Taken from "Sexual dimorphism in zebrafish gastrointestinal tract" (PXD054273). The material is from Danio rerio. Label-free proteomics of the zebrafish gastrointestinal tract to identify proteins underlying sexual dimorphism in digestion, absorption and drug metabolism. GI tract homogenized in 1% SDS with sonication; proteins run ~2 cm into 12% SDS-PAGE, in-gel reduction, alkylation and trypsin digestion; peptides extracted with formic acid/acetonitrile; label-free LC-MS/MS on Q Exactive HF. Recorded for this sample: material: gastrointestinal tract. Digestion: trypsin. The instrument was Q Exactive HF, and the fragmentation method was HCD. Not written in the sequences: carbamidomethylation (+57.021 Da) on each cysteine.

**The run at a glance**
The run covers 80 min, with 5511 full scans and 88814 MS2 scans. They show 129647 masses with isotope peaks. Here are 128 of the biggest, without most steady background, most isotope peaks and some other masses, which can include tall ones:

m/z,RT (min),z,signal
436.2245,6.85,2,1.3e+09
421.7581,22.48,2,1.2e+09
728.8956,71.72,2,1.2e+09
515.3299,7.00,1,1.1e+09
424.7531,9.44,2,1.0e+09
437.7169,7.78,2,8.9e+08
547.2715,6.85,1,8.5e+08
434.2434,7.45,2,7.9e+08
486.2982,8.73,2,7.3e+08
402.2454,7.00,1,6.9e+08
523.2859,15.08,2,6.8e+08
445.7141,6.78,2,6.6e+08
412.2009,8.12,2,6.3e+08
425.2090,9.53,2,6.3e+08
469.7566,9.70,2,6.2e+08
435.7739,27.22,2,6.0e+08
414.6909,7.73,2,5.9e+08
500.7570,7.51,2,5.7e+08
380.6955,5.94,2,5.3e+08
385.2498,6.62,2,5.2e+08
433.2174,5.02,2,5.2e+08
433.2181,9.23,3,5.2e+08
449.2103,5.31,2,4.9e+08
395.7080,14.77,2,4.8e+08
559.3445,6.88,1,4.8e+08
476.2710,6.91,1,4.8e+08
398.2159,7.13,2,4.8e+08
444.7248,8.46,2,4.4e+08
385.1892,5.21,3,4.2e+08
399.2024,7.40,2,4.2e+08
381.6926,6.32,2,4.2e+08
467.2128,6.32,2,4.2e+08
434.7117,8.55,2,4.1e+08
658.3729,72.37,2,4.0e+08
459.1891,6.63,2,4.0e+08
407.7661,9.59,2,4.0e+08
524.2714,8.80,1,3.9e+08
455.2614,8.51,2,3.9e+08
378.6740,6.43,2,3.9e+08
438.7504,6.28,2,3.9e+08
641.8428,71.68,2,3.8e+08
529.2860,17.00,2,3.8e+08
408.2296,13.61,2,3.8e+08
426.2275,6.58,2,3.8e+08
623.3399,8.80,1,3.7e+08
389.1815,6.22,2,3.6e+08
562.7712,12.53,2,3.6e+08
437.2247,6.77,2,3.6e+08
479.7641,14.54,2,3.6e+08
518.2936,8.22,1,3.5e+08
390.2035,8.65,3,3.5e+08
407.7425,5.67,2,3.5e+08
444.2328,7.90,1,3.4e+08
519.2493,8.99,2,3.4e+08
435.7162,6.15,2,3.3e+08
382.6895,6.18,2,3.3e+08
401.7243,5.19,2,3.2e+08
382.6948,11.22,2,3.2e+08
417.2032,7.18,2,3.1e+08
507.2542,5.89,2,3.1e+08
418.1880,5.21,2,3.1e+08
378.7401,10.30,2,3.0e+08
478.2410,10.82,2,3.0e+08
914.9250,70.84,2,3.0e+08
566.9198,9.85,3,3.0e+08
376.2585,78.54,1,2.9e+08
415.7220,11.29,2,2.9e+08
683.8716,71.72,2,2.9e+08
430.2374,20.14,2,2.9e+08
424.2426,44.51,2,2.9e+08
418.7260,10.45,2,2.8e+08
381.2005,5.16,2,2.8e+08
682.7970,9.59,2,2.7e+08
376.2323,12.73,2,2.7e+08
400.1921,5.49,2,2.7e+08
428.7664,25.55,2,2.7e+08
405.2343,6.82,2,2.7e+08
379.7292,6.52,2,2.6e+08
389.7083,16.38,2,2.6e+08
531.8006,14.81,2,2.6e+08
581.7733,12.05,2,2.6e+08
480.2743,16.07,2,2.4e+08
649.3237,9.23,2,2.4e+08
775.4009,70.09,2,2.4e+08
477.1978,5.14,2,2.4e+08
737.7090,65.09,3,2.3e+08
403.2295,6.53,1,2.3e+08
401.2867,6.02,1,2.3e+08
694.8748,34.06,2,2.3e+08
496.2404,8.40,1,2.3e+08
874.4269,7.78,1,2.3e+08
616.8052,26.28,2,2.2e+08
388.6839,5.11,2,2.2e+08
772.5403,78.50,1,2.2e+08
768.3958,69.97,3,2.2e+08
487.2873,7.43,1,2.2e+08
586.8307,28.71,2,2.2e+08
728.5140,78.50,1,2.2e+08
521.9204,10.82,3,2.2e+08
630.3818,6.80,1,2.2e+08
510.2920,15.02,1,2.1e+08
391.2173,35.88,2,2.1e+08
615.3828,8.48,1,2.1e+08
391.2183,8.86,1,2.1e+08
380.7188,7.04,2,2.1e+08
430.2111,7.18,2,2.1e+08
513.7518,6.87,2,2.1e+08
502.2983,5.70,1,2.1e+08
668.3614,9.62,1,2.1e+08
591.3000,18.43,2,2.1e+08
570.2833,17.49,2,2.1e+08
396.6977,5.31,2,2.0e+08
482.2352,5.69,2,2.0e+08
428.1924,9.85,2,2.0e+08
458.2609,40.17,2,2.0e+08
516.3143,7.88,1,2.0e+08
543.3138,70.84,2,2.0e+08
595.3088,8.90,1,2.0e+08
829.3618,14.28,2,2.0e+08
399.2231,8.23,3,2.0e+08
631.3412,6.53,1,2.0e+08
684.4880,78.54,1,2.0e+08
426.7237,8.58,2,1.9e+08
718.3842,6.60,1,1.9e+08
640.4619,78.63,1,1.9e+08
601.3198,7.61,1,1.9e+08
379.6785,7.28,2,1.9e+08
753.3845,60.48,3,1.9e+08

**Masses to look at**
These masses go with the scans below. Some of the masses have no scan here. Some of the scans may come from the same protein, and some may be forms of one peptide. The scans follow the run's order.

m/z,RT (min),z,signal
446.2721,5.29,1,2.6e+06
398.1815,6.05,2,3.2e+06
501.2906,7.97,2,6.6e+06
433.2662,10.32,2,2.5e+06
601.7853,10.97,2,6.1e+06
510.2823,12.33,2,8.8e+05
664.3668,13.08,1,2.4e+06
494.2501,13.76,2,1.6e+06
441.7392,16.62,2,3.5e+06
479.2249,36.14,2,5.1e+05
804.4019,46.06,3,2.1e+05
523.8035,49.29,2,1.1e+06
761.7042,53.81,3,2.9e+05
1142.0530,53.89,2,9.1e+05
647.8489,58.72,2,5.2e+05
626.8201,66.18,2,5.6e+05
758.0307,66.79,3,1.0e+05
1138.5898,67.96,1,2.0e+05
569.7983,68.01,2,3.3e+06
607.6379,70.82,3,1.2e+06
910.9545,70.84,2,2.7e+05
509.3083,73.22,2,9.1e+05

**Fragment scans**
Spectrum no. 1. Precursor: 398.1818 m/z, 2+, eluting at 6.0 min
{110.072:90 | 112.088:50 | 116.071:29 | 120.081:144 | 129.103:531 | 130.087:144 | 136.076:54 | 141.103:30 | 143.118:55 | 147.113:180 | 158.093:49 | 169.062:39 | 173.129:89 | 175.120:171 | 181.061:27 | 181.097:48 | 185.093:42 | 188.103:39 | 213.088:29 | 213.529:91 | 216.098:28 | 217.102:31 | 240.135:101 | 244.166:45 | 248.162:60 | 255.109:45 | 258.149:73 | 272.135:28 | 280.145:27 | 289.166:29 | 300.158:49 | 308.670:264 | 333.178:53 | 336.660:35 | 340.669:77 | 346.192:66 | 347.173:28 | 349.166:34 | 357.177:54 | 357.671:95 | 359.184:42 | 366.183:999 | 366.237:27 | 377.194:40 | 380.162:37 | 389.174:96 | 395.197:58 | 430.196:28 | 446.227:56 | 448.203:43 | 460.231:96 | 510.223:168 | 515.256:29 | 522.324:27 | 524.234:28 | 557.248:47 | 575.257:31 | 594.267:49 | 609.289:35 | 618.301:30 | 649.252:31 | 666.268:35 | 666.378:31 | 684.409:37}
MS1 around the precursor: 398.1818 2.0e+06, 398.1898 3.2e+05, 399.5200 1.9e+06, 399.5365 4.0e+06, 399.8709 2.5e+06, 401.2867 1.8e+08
Identified fragments: 147.113 y1 +K | 248.162 y2 +T | 395.197 y3 +M(+15.99) | 510.223 y4 +D | 609.289 y5 +V | 649.252 b6 | 129.103 y1-H2O | 130.087 y1-NH3 | 446.227 y4-CH4SO | 169.062 b2-H2O | 258.149 a3 | 366.183 p-CH4SO++ | 389.174 p-H2O++
Possible identities: {"EGVDM(+15.99)TK": "highly likely, 90%"}
Protein: Choline transporter-like protein (slc44a2, E7F1Z8)

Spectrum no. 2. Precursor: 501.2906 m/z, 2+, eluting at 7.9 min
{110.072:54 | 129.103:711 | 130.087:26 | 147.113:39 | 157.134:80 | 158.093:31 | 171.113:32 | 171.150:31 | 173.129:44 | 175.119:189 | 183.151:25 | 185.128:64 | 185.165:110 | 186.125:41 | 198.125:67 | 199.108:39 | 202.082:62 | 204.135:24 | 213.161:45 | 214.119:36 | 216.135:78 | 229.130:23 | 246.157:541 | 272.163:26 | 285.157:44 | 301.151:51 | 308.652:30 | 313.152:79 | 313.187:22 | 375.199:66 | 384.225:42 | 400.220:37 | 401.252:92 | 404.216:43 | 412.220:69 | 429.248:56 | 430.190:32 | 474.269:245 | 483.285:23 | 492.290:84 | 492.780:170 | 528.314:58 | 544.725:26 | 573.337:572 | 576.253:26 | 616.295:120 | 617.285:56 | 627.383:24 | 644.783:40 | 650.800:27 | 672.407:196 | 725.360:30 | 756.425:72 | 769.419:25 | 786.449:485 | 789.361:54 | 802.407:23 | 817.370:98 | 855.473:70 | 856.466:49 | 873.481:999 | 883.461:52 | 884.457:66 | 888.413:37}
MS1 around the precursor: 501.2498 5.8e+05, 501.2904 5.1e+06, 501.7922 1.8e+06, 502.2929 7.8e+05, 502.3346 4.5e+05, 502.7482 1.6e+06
Identified fragments: 175.119 y1 +R | 246.157 y2 +A | 375.199 y3 +E | 474.269 y4 +V | 573.337 y5 +V | 672.407 y6 +V | 786.449 y7 +N | 873.481 y8 +S | 216.135 b2 +KS | 429.248 b4 +NV | 528.314 b5 +V | 627.383 b6 +V | 756.425 b7 +E | 158.093 y1-NH3 | 229.130 y2-NH3 | 769.419 y7-NH3 | 855.473 y8-H2O | 198.125 b2-H2O | 199.108 b2-NH3 | 313.152 b3-NH3 | 412.220 b4-NH3 | 401.252 a4 | 492.290 p-H2O++ | 492.780 p-NH3++ | 186.125 int NV-CO | 202.082 int SN | 214.119 int NV | 301.151 int SNV | 313.187 int NVV | 400.220 int SNVV
Possible identities: {"KSNVVVEAR": "almost certain, 99%"}
Protein: Choline transporter-like protein (slc44a2, E7F1Z8)

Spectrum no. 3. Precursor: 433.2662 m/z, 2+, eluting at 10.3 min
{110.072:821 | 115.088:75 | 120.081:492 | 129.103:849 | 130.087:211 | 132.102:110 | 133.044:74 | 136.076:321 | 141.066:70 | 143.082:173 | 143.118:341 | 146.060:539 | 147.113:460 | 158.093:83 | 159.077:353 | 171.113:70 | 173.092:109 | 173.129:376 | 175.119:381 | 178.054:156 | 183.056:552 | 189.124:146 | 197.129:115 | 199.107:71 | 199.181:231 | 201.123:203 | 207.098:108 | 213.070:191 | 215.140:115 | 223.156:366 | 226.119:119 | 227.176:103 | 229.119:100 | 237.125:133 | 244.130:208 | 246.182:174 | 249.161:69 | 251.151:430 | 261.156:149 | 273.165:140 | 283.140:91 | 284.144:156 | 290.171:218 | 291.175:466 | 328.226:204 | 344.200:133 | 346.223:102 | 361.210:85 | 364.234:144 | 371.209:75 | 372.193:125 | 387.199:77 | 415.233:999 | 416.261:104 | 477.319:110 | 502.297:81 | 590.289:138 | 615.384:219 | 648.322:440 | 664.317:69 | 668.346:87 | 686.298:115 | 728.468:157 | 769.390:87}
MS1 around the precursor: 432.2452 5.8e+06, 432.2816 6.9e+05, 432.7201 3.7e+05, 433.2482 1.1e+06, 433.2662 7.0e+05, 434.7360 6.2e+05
Identified fragments: 147.113 y1 +K | 261.156 y2 +N | 502.297 y4 +IQ | 615.384 y5 +L | 728.468 y6 +L | 251.151 b2 +HL | 364.234 b3 +L | 477.319 b4 +I | 129.103 y1-H2O | 130.087 y1-NH3 | 244.130 y2-NH3 | 346.223 b3-H2O | 223.156 a2 | 110.072 imm H
Possible identities: {"HLLIQNK": "almost certain, 99%"}
Protein: allantoinase (zgc:103559, A0AB13ABT0)

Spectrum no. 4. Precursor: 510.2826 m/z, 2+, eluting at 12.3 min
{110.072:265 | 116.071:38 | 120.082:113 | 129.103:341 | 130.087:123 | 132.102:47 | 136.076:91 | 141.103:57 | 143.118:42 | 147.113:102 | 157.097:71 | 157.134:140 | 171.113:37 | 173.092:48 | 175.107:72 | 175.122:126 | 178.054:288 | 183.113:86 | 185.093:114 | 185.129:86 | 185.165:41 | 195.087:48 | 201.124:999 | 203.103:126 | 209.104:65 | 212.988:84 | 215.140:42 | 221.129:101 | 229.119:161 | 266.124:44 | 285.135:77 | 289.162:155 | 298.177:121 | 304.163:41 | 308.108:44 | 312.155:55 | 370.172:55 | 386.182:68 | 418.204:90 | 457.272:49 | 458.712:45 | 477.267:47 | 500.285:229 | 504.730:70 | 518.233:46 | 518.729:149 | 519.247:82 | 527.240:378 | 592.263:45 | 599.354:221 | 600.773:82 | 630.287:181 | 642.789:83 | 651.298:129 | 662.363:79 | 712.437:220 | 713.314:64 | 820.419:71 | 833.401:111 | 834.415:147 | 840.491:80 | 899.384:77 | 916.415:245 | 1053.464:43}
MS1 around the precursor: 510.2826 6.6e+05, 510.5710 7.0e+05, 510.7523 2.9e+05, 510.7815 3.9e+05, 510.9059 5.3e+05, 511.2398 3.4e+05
Identified fragments: nothing assigned
Possible identities: no peptide assigned

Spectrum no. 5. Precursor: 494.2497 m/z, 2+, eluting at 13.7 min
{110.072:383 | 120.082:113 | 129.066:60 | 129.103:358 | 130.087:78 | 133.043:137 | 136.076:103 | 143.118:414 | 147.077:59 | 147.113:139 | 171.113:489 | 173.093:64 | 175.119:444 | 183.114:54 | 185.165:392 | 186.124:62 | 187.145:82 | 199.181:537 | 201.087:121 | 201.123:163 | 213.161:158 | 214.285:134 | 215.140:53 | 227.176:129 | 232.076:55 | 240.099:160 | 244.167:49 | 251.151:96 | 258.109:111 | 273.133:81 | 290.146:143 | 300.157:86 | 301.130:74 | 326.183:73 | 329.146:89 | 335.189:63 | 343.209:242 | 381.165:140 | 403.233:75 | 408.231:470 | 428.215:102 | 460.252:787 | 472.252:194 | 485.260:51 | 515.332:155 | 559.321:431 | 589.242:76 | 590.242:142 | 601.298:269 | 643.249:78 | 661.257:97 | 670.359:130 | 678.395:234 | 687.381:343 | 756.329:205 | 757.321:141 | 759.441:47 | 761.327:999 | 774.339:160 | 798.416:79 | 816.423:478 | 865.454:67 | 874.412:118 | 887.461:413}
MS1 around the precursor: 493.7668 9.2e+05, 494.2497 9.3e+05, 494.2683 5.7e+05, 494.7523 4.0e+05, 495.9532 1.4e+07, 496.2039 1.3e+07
Identified fragments: 175.119 y1 +R | 343.209 y3 +PA | 472.252 y4 +E | 601.298 y5 +E | 761.327 y6 +C | 381.165 y6++ | 874.412 y7 +L | 227.176 b2 +LL | 326.183 y3-NH3 | 199.181 a2 | 133.043 imm C(cam)
Possible identities: {"LLCEEPAR": "highly likely, 95%"}
Protein: allantoinase (zgc:103559, A0AB13ABT0)
Likely co-fragmented peptide: VAEQVGIDR/2 at m/z 493.77, with 171.113 b2 | 290.146 y2 | 300.157 b3 | 403.233 y3 | 428.215 b4 | 460.252 y4 | 559.321 y5 | 687.381 y6 | 816.423 y7 | 887.461 y8

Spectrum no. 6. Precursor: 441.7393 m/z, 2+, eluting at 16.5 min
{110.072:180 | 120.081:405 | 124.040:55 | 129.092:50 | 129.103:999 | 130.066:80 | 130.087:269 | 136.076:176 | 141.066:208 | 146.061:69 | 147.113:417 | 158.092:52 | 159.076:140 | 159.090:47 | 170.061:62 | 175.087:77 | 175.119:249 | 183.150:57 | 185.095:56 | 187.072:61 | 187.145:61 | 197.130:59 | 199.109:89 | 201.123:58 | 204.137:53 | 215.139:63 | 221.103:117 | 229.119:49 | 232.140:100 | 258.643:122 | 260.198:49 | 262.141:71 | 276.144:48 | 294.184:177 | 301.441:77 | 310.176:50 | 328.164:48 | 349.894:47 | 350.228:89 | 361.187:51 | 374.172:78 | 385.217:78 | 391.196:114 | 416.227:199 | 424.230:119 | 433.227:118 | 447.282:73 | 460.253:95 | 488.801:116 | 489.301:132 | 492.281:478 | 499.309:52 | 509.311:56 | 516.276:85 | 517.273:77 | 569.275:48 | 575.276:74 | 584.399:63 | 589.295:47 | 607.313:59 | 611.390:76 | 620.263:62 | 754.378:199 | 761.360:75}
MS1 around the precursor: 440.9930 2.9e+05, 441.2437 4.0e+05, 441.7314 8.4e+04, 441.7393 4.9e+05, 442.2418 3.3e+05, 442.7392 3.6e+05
Identified fragments: 147.113 y1 +K | 294.184 y2 +F | 492.281 y4 +PT | 607.313 y5 +D | 754.378 y6 +F | 391.196 b3 +KFD | 589.295 b5 +PT | 129.103 y1-H2O | 130.087 y1-NH3 | 374.172 b3-NH3 | 433.227 p-NH3++ | 120.081 imm F
Possible identities: {"KFDPTFK": "more likely than not, 80%", "another sequence or form": "less likely, 20%"}
Protein: Choline transporter-like protein (slc44a2, E7F1Z8), if the peptide is right

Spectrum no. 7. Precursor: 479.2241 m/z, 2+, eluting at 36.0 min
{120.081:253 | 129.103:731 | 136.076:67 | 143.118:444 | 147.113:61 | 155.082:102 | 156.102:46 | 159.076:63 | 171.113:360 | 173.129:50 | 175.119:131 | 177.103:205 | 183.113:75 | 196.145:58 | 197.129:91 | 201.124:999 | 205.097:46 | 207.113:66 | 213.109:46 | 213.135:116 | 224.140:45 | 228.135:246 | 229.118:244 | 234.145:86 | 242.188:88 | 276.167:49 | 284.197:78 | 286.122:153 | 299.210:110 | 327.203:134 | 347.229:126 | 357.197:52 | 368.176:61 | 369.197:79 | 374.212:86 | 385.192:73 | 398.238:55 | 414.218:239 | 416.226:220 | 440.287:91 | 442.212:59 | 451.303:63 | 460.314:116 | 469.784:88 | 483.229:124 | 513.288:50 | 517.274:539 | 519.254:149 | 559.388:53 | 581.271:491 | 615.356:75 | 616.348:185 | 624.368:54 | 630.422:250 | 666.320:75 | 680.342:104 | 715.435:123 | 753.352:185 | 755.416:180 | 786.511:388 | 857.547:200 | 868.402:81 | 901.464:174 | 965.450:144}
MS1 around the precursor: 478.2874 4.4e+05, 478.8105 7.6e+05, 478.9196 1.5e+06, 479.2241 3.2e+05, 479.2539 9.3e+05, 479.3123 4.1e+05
Identified fragments: 175.119 y1 +R | 519.254 y5 | 666.320 y6 +F | 753.352 y7 +S | 205.097 b2 +GF | 368.176 y7-H2O++ | 177.103 a2 | 120.081 imm F
Possible identities: {"GFSFSDAAR": "highly likely, 90%"}
Protein: allantoinase (zgc:103559, A0AB13ABT0)
Likely co-fragmented peptide: VAGVAVIISK/2 at m/z 478.81, with 147.113 y1 | 171.113 b2 | 228.135 b3 | 234.145 y2 | 327.203 b4 | 347.229 y3 | 398.238 b5 | 460.314 y4 | 630.422 y6 | 786.511 y8 | 857.547 y9

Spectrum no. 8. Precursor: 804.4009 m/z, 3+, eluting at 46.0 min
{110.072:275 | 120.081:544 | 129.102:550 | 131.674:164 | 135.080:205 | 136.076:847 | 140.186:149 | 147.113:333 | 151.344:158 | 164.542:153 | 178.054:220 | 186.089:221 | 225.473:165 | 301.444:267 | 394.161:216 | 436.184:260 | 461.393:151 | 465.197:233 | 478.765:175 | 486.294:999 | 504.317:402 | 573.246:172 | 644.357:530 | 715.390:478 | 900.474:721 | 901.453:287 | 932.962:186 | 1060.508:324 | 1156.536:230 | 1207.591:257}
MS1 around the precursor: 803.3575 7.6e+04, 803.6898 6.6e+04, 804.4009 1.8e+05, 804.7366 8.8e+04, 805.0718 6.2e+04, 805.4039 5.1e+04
Identified fragments: 147.113 y1 +K | 486.294 y4 +PLE | 644.357 y6 +GT | 715.390 y7 +A | 900.474 y9 +GQ | 1060.508 y10 +C | 1207.591 y11 +F | 504.317 b4 | 129.102 y1-H2O | 901.453 b8-NH3 | 186.089 int GQ | 120.081 imm F | 136.076 imm Y
Possible identities: {"KVIYPTESTGQFCGQAGTPLEK": "highly likely, 90%"}
Protein: Choline transporter-like protein (slc44a2, E7F1Z8)

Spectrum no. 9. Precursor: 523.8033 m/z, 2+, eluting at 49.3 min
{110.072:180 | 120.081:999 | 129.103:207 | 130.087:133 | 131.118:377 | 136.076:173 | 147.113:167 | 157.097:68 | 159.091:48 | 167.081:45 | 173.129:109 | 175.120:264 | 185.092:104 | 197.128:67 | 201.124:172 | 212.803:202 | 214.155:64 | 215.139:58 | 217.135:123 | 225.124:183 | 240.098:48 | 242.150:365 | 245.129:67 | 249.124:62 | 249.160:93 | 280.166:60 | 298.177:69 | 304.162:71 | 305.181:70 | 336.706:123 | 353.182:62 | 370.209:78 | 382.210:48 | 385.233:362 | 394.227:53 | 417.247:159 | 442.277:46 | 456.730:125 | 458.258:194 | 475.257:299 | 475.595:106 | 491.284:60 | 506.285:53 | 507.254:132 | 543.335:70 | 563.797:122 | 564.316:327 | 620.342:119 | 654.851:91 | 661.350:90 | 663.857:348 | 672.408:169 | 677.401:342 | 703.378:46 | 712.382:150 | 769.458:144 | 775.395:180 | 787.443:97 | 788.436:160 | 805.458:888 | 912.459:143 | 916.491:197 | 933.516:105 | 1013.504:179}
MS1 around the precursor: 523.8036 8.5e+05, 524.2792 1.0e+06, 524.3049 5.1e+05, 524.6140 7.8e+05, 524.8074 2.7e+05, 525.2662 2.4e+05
Identified fragments: 175.120 y1 +R | 304.162 y2 +E | 417.247 y3 +L | 564.316 y4 +F | 677.401 y5 +L | 805.458 y6 +Q | 933.516 y7 +Q | 242.150 b2 +LQ | 370.209 b3 +Q | 787.443 y6-H2O | 788.436 y6-NH3 | 394.227 y6-H2O++ | 916.491 y7-NH3 | 458.258 y7-H2O++ | 225.124 b2-NH3 | 353.182 b3-NH3 | 214.155 a2 | 120.081 imm F
Possible identities: {"LQQLFLER": "almost certain, 99%"}
Protein: Guanosine-3',5'-bis(diphosphate) 3'-pyrophosphohydrolase MESH1 (hddc3, Q568P1)
Likely co-fragmented peptide: FPSLLTHNENLGTK/3 at m/z 524.28, with 147.113 y1 | 245.129 b2 | 305.181 y3 | 661.350 y6 | 775.395 y7 | 912.459 y8 | 1013.504 y9

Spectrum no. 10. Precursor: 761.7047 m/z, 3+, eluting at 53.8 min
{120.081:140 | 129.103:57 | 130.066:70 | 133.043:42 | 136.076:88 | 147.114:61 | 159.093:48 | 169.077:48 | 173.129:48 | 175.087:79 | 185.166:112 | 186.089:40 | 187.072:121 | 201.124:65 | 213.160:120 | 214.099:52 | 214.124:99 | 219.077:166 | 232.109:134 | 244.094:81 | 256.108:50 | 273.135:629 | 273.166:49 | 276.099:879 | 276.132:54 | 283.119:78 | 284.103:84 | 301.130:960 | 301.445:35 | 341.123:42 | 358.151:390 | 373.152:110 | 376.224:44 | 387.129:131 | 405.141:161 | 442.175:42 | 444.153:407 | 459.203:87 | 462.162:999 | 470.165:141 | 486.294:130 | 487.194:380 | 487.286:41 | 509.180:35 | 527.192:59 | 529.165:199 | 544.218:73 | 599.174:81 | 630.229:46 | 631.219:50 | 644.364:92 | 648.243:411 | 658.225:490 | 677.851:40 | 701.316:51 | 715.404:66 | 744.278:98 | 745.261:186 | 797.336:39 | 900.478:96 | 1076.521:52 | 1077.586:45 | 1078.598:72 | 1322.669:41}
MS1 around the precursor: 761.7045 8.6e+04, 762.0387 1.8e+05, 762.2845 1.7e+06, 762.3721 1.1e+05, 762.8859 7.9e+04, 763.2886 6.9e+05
Compared with scan 8, the neutral mass is about 128.09 Da lighter. The peaks in common include scan 8's y1, y4, y6, y7 and y9. Shifted by that mass: scan 8's b4 to 376.224 (b3 here).
Identified fragments: 147.114 y1 +K | 486.294 y4 +PLE | 644.364 y6 +GT | 715.404 y7 +A | 900.478 y9 +GQ | 213.160 b2 +VI | 376.224 b3 +Y | 1076.521 b10 | 129.103 y1-H2O | 130.066 y2-NH3++ | 185.166 a2 | 120.081 imm F | 133.043 imm C(cam) | 136.076 imm Y
Possible identities: {"VIYPTESTGQFCGQAGTPLEK": "highly likely, 90%"}
Protein: Choline transporter-like protein (slc44a2, E7F1Z8)

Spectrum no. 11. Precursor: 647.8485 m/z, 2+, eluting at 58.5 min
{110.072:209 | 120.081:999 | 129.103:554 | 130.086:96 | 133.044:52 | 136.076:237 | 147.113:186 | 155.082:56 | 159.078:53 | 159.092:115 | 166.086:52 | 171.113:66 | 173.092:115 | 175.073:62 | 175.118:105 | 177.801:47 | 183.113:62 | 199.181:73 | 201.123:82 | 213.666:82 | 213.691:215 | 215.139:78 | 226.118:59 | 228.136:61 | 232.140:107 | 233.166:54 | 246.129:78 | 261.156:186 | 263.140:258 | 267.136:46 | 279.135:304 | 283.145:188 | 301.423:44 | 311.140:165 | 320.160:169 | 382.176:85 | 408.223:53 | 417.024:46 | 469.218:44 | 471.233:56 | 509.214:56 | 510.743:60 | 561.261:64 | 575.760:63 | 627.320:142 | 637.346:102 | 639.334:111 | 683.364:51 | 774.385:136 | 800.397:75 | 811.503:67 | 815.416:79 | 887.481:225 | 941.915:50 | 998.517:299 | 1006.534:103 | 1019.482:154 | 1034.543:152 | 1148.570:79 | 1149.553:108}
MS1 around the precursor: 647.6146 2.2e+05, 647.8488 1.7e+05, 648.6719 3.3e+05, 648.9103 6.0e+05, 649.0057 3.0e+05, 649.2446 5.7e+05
Identified fragments: 147.113 y1 +K | 261.156 y2 +N | 408.223 y3 +F | 627.320 b5 | 774.385 b6 +F | 887.481 b7 +L | 1034.543 b8 +F | 1148.570 b9 +N | 129.103 y1-H2O | 130.086 y1-NH3 | 1006.534 y8-H2O | 639.334 p-NH3++ | 120.081 imm F
Possible identities: {"RNNLEFLFNK": "more likely than not, 80%", "another sequence or form": "less likely, 20%"}
Protein: Dolichyl-diphosphooligosaccharide--protein glycosyltransferase subunit MAGT1 (magt1, Q7ZV50), if the peptide is right

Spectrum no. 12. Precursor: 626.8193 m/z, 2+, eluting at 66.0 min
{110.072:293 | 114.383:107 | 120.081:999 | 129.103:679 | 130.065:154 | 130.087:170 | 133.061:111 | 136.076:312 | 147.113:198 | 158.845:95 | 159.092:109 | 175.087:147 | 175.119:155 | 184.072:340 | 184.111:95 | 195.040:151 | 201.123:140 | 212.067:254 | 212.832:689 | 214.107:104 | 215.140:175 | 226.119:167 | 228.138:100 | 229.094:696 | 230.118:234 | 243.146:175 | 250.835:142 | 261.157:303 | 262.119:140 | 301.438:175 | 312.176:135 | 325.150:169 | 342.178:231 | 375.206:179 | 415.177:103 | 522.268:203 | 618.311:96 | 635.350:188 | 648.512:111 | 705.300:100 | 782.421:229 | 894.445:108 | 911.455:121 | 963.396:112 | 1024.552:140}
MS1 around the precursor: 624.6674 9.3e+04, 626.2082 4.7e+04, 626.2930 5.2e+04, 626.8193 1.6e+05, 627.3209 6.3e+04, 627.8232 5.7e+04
Identified fragments: 133.061 y1 +N | 261.157 y2 +K | 522.268 y4 +FN | 635.350 y5 +L | 782.421 y6 +F | 911.455 y7 +E | 1024.552 y8 +L | 229.094 b2 +NN | 342.178 b3 +L | 243.146 y2-H2O | 894.445 y7-NH3 | 212.067 b2-NH3 | 325.150 b3-NH3 | 618.311 p-NH3++ | 262.119 int FN | 375.206 int LFN | 120.081 imm F
Possible identities: {"NNLEFLFNKN": "almost certain, 99%"}
Protein: Dolichyl-diphosphooligosaccharide--protein glycosyltransferase subunit MAGT1 (magt1, Q7ZV50)

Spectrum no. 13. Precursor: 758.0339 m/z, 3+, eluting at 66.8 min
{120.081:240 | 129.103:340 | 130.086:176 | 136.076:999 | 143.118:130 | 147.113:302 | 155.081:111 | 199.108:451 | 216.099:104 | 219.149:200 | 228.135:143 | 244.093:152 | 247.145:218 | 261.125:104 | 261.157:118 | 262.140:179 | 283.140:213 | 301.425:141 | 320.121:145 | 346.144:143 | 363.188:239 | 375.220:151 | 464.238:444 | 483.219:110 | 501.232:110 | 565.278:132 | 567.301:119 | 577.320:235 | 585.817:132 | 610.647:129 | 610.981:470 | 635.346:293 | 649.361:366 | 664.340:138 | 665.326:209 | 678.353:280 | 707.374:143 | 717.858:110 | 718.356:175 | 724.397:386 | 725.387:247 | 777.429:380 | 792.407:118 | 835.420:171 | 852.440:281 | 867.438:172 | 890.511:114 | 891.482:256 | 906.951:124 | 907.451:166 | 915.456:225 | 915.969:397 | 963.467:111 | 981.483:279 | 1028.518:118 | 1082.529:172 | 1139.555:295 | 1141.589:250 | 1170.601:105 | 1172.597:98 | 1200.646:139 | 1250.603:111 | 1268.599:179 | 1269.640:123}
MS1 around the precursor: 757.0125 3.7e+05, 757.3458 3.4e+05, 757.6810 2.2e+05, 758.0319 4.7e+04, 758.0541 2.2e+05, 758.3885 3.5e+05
Identified fragments: nothing assigned
Possible identities: unassigned

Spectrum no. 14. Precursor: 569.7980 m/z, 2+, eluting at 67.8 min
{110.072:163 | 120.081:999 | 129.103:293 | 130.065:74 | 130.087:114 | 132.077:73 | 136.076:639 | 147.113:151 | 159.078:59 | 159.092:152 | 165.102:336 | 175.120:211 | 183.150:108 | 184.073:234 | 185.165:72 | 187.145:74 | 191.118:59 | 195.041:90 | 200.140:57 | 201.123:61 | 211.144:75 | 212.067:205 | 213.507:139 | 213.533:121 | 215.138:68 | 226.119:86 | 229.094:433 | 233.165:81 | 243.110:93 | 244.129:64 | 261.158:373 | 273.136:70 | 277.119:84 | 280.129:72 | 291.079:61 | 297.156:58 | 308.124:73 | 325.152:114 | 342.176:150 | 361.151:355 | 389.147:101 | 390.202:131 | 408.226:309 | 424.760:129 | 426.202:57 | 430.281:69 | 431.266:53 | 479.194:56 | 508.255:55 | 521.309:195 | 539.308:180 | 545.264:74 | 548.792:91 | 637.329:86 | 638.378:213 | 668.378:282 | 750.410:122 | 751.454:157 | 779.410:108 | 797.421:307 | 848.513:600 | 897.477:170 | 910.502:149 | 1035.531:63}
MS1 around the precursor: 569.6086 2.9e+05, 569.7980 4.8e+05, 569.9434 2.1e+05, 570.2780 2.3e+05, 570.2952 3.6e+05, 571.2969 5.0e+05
Against scan 12, this peptide measures about 114.04 Da lighter. Shared peaks include that scan's b2 and b3. Shifted by that mass: that scan's y2 to 147.113 (y1 here), y4 to 408.226 (y3 here), y5 to 521.309 (y4 here), y6 to 668.378 (y5 here), y7 to 797.421 (y6 here).
Identified fragments: 147.113 y1 +K | 261.158 y2 +N | 408.226 y3 +F | 521.309 y4 +L | 668.378 y5 +F | 797.421 y6 +E | 910.502 y7 +L | 229.094 b2 +NN | 342.176 b3 +L | 129.103 y1-H2O | 130.087 y1-NH3 | 244.129 y2-NH3 | 779.410 y6-H2O | 212.067 b2-NH3 | 325.152 b3-NH3 | 390.202 int LEF | 120.081 imm F
Possible identities: {"NNLEFLFNK": "almost certain, 99%"}
Protein: Dolichyl-diphosphooligosaccharide--protein glycosyltransferase subunit MAGT1 (magt1, Q7ZV50)

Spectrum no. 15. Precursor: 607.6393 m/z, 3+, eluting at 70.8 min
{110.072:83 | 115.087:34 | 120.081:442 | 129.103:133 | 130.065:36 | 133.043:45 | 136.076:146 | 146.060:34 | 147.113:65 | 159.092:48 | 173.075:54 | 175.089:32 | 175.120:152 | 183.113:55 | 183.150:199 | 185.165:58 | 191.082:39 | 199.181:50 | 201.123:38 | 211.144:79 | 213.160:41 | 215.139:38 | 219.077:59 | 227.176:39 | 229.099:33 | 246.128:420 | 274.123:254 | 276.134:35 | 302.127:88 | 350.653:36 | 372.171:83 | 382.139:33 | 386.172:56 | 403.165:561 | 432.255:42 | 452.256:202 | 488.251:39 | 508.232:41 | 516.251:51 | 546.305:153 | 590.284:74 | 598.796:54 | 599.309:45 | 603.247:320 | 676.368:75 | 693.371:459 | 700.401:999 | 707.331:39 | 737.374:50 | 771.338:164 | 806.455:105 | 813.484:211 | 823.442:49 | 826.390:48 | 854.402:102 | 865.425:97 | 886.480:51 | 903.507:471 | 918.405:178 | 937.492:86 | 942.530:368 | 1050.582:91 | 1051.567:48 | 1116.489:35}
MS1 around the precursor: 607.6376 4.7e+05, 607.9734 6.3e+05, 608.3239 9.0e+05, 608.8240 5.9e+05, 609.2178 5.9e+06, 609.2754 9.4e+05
Identified fragments: 175.120 y1 +R | 432.255 y4 +SLG | 546.305 y5 +N | 693.371 y6 +F | 806.455 y7 +I | 903.507 y8 +P | 452.256 y8++ | 1050.582 y9 +F | 603.247 b5 | 302.127 b5++ | 350.653 b6++ +P | 771.338 b7 +A | 386.172 b7++ | 918.405 b8 +F | 508.232 b9++ +P | 886.480 y8-NH3 | 854.402 b8-CH4SO | 120.081 imm F
Possible identities: {"KPDDM(+15.99)PAFPIFNSLGR": "almost certain, 99%"}
Protein: Choline transporter-like protein (slc44a2, E7F1Z8)

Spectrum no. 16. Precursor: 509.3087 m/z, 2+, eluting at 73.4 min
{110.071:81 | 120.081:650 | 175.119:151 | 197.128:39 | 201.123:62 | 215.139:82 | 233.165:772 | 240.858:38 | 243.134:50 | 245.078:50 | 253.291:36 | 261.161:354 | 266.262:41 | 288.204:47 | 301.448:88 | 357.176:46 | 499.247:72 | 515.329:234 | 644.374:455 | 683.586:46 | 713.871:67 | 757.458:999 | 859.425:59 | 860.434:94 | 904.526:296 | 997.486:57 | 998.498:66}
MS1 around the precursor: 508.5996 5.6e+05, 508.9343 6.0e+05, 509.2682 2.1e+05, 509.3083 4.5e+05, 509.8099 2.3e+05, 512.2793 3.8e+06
Identified fragments: 175.119 y1 +R | 288.204 y2 +L | 515.329 y4 +NL | 644.374 y5 +E | 757.458 y6 +L | 904.526 y7 +F | 261.161 b2 +LF | 233.165 a2 | 215.139 int LE-CO | 243.134 int LE | 357.176 int LEN | 120.081 imm F
Possible identities: {"LFLENLLR": "almost certain, 99%"}
Protein: Diacylglycerol O-acyltransferase 1b isoform X1 (dgat1b, A0AC58HG58)

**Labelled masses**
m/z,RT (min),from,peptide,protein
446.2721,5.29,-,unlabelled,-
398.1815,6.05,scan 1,EGVDM(+15.99)TK,slc44a2
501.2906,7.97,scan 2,KSNVVVEAR,slc44a2
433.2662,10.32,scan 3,HLLIQNK,allantoinase (A0AB13ABT0)
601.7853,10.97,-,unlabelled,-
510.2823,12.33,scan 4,unlabelled,-
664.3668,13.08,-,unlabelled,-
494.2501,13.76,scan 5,LLCEEPAR,allantoinase (A0AB13ABT0)
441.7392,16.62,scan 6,KFDPTFK (uncertain),"slc44a2, if the peptide is right"
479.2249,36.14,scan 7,GFSFSDAAR,allantoinase (A0AB13ABT0)
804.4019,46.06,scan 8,KVIYPTESTGQFCGQAGTPLEK,slc44a2
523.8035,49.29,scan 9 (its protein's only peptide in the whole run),LQQLFLER,hddc3 (rests on one peptide)
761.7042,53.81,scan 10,VIYPTESTGQFCGQAGTPLEK,slc44a2
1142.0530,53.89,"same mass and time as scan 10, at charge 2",VIYPTESTGQFCGQAGTPLEK,slc44a2
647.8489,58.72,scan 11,RNNLEFLFNK (uncertain),"magt1, if the peptide is right"
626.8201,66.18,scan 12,NNLEFLFNKN,magt1
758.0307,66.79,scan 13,unlabelled,-
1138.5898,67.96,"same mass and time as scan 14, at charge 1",NNLEFLFNK,magt1
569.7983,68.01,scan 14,NNLEFLFNK,magt1
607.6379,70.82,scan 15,KPDDM(+15.99)PAFPIFNSLGR,slc44a2
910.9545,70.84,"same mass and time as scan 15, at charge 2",KPDDM(+15.99)PAFPIFNSLGR,slc44a2
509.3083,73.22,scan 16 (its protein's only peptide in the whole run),LFLENLLR,dgat1b (rests on one peptide)

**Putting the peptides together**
- Scans 1, 2, 8, 10 and 15: 5 peptides of Choline transporter-like protein (slc44a2, E7F1Z8). These scans cover residues 62-83, 142-148, 212-220 and 483-498 of its 717 residues. Scan 6 may belong here too.
- Scans 3, 5 and 7: 3 peptides of allantoinase (zgc:103559, A0AB13ABT0). These scans cover residues 355-371 and 448-454 of its 459 residues.
- Scans 12 and 14: 2 peptides of Dolichyl-diphosphooligosaccharide--protein glycosyltransferase subunit MAGT1 (magt1, Q7ZV50). These scans cover residues 201-210 of its 328 residues. Scan 11 may belong here too.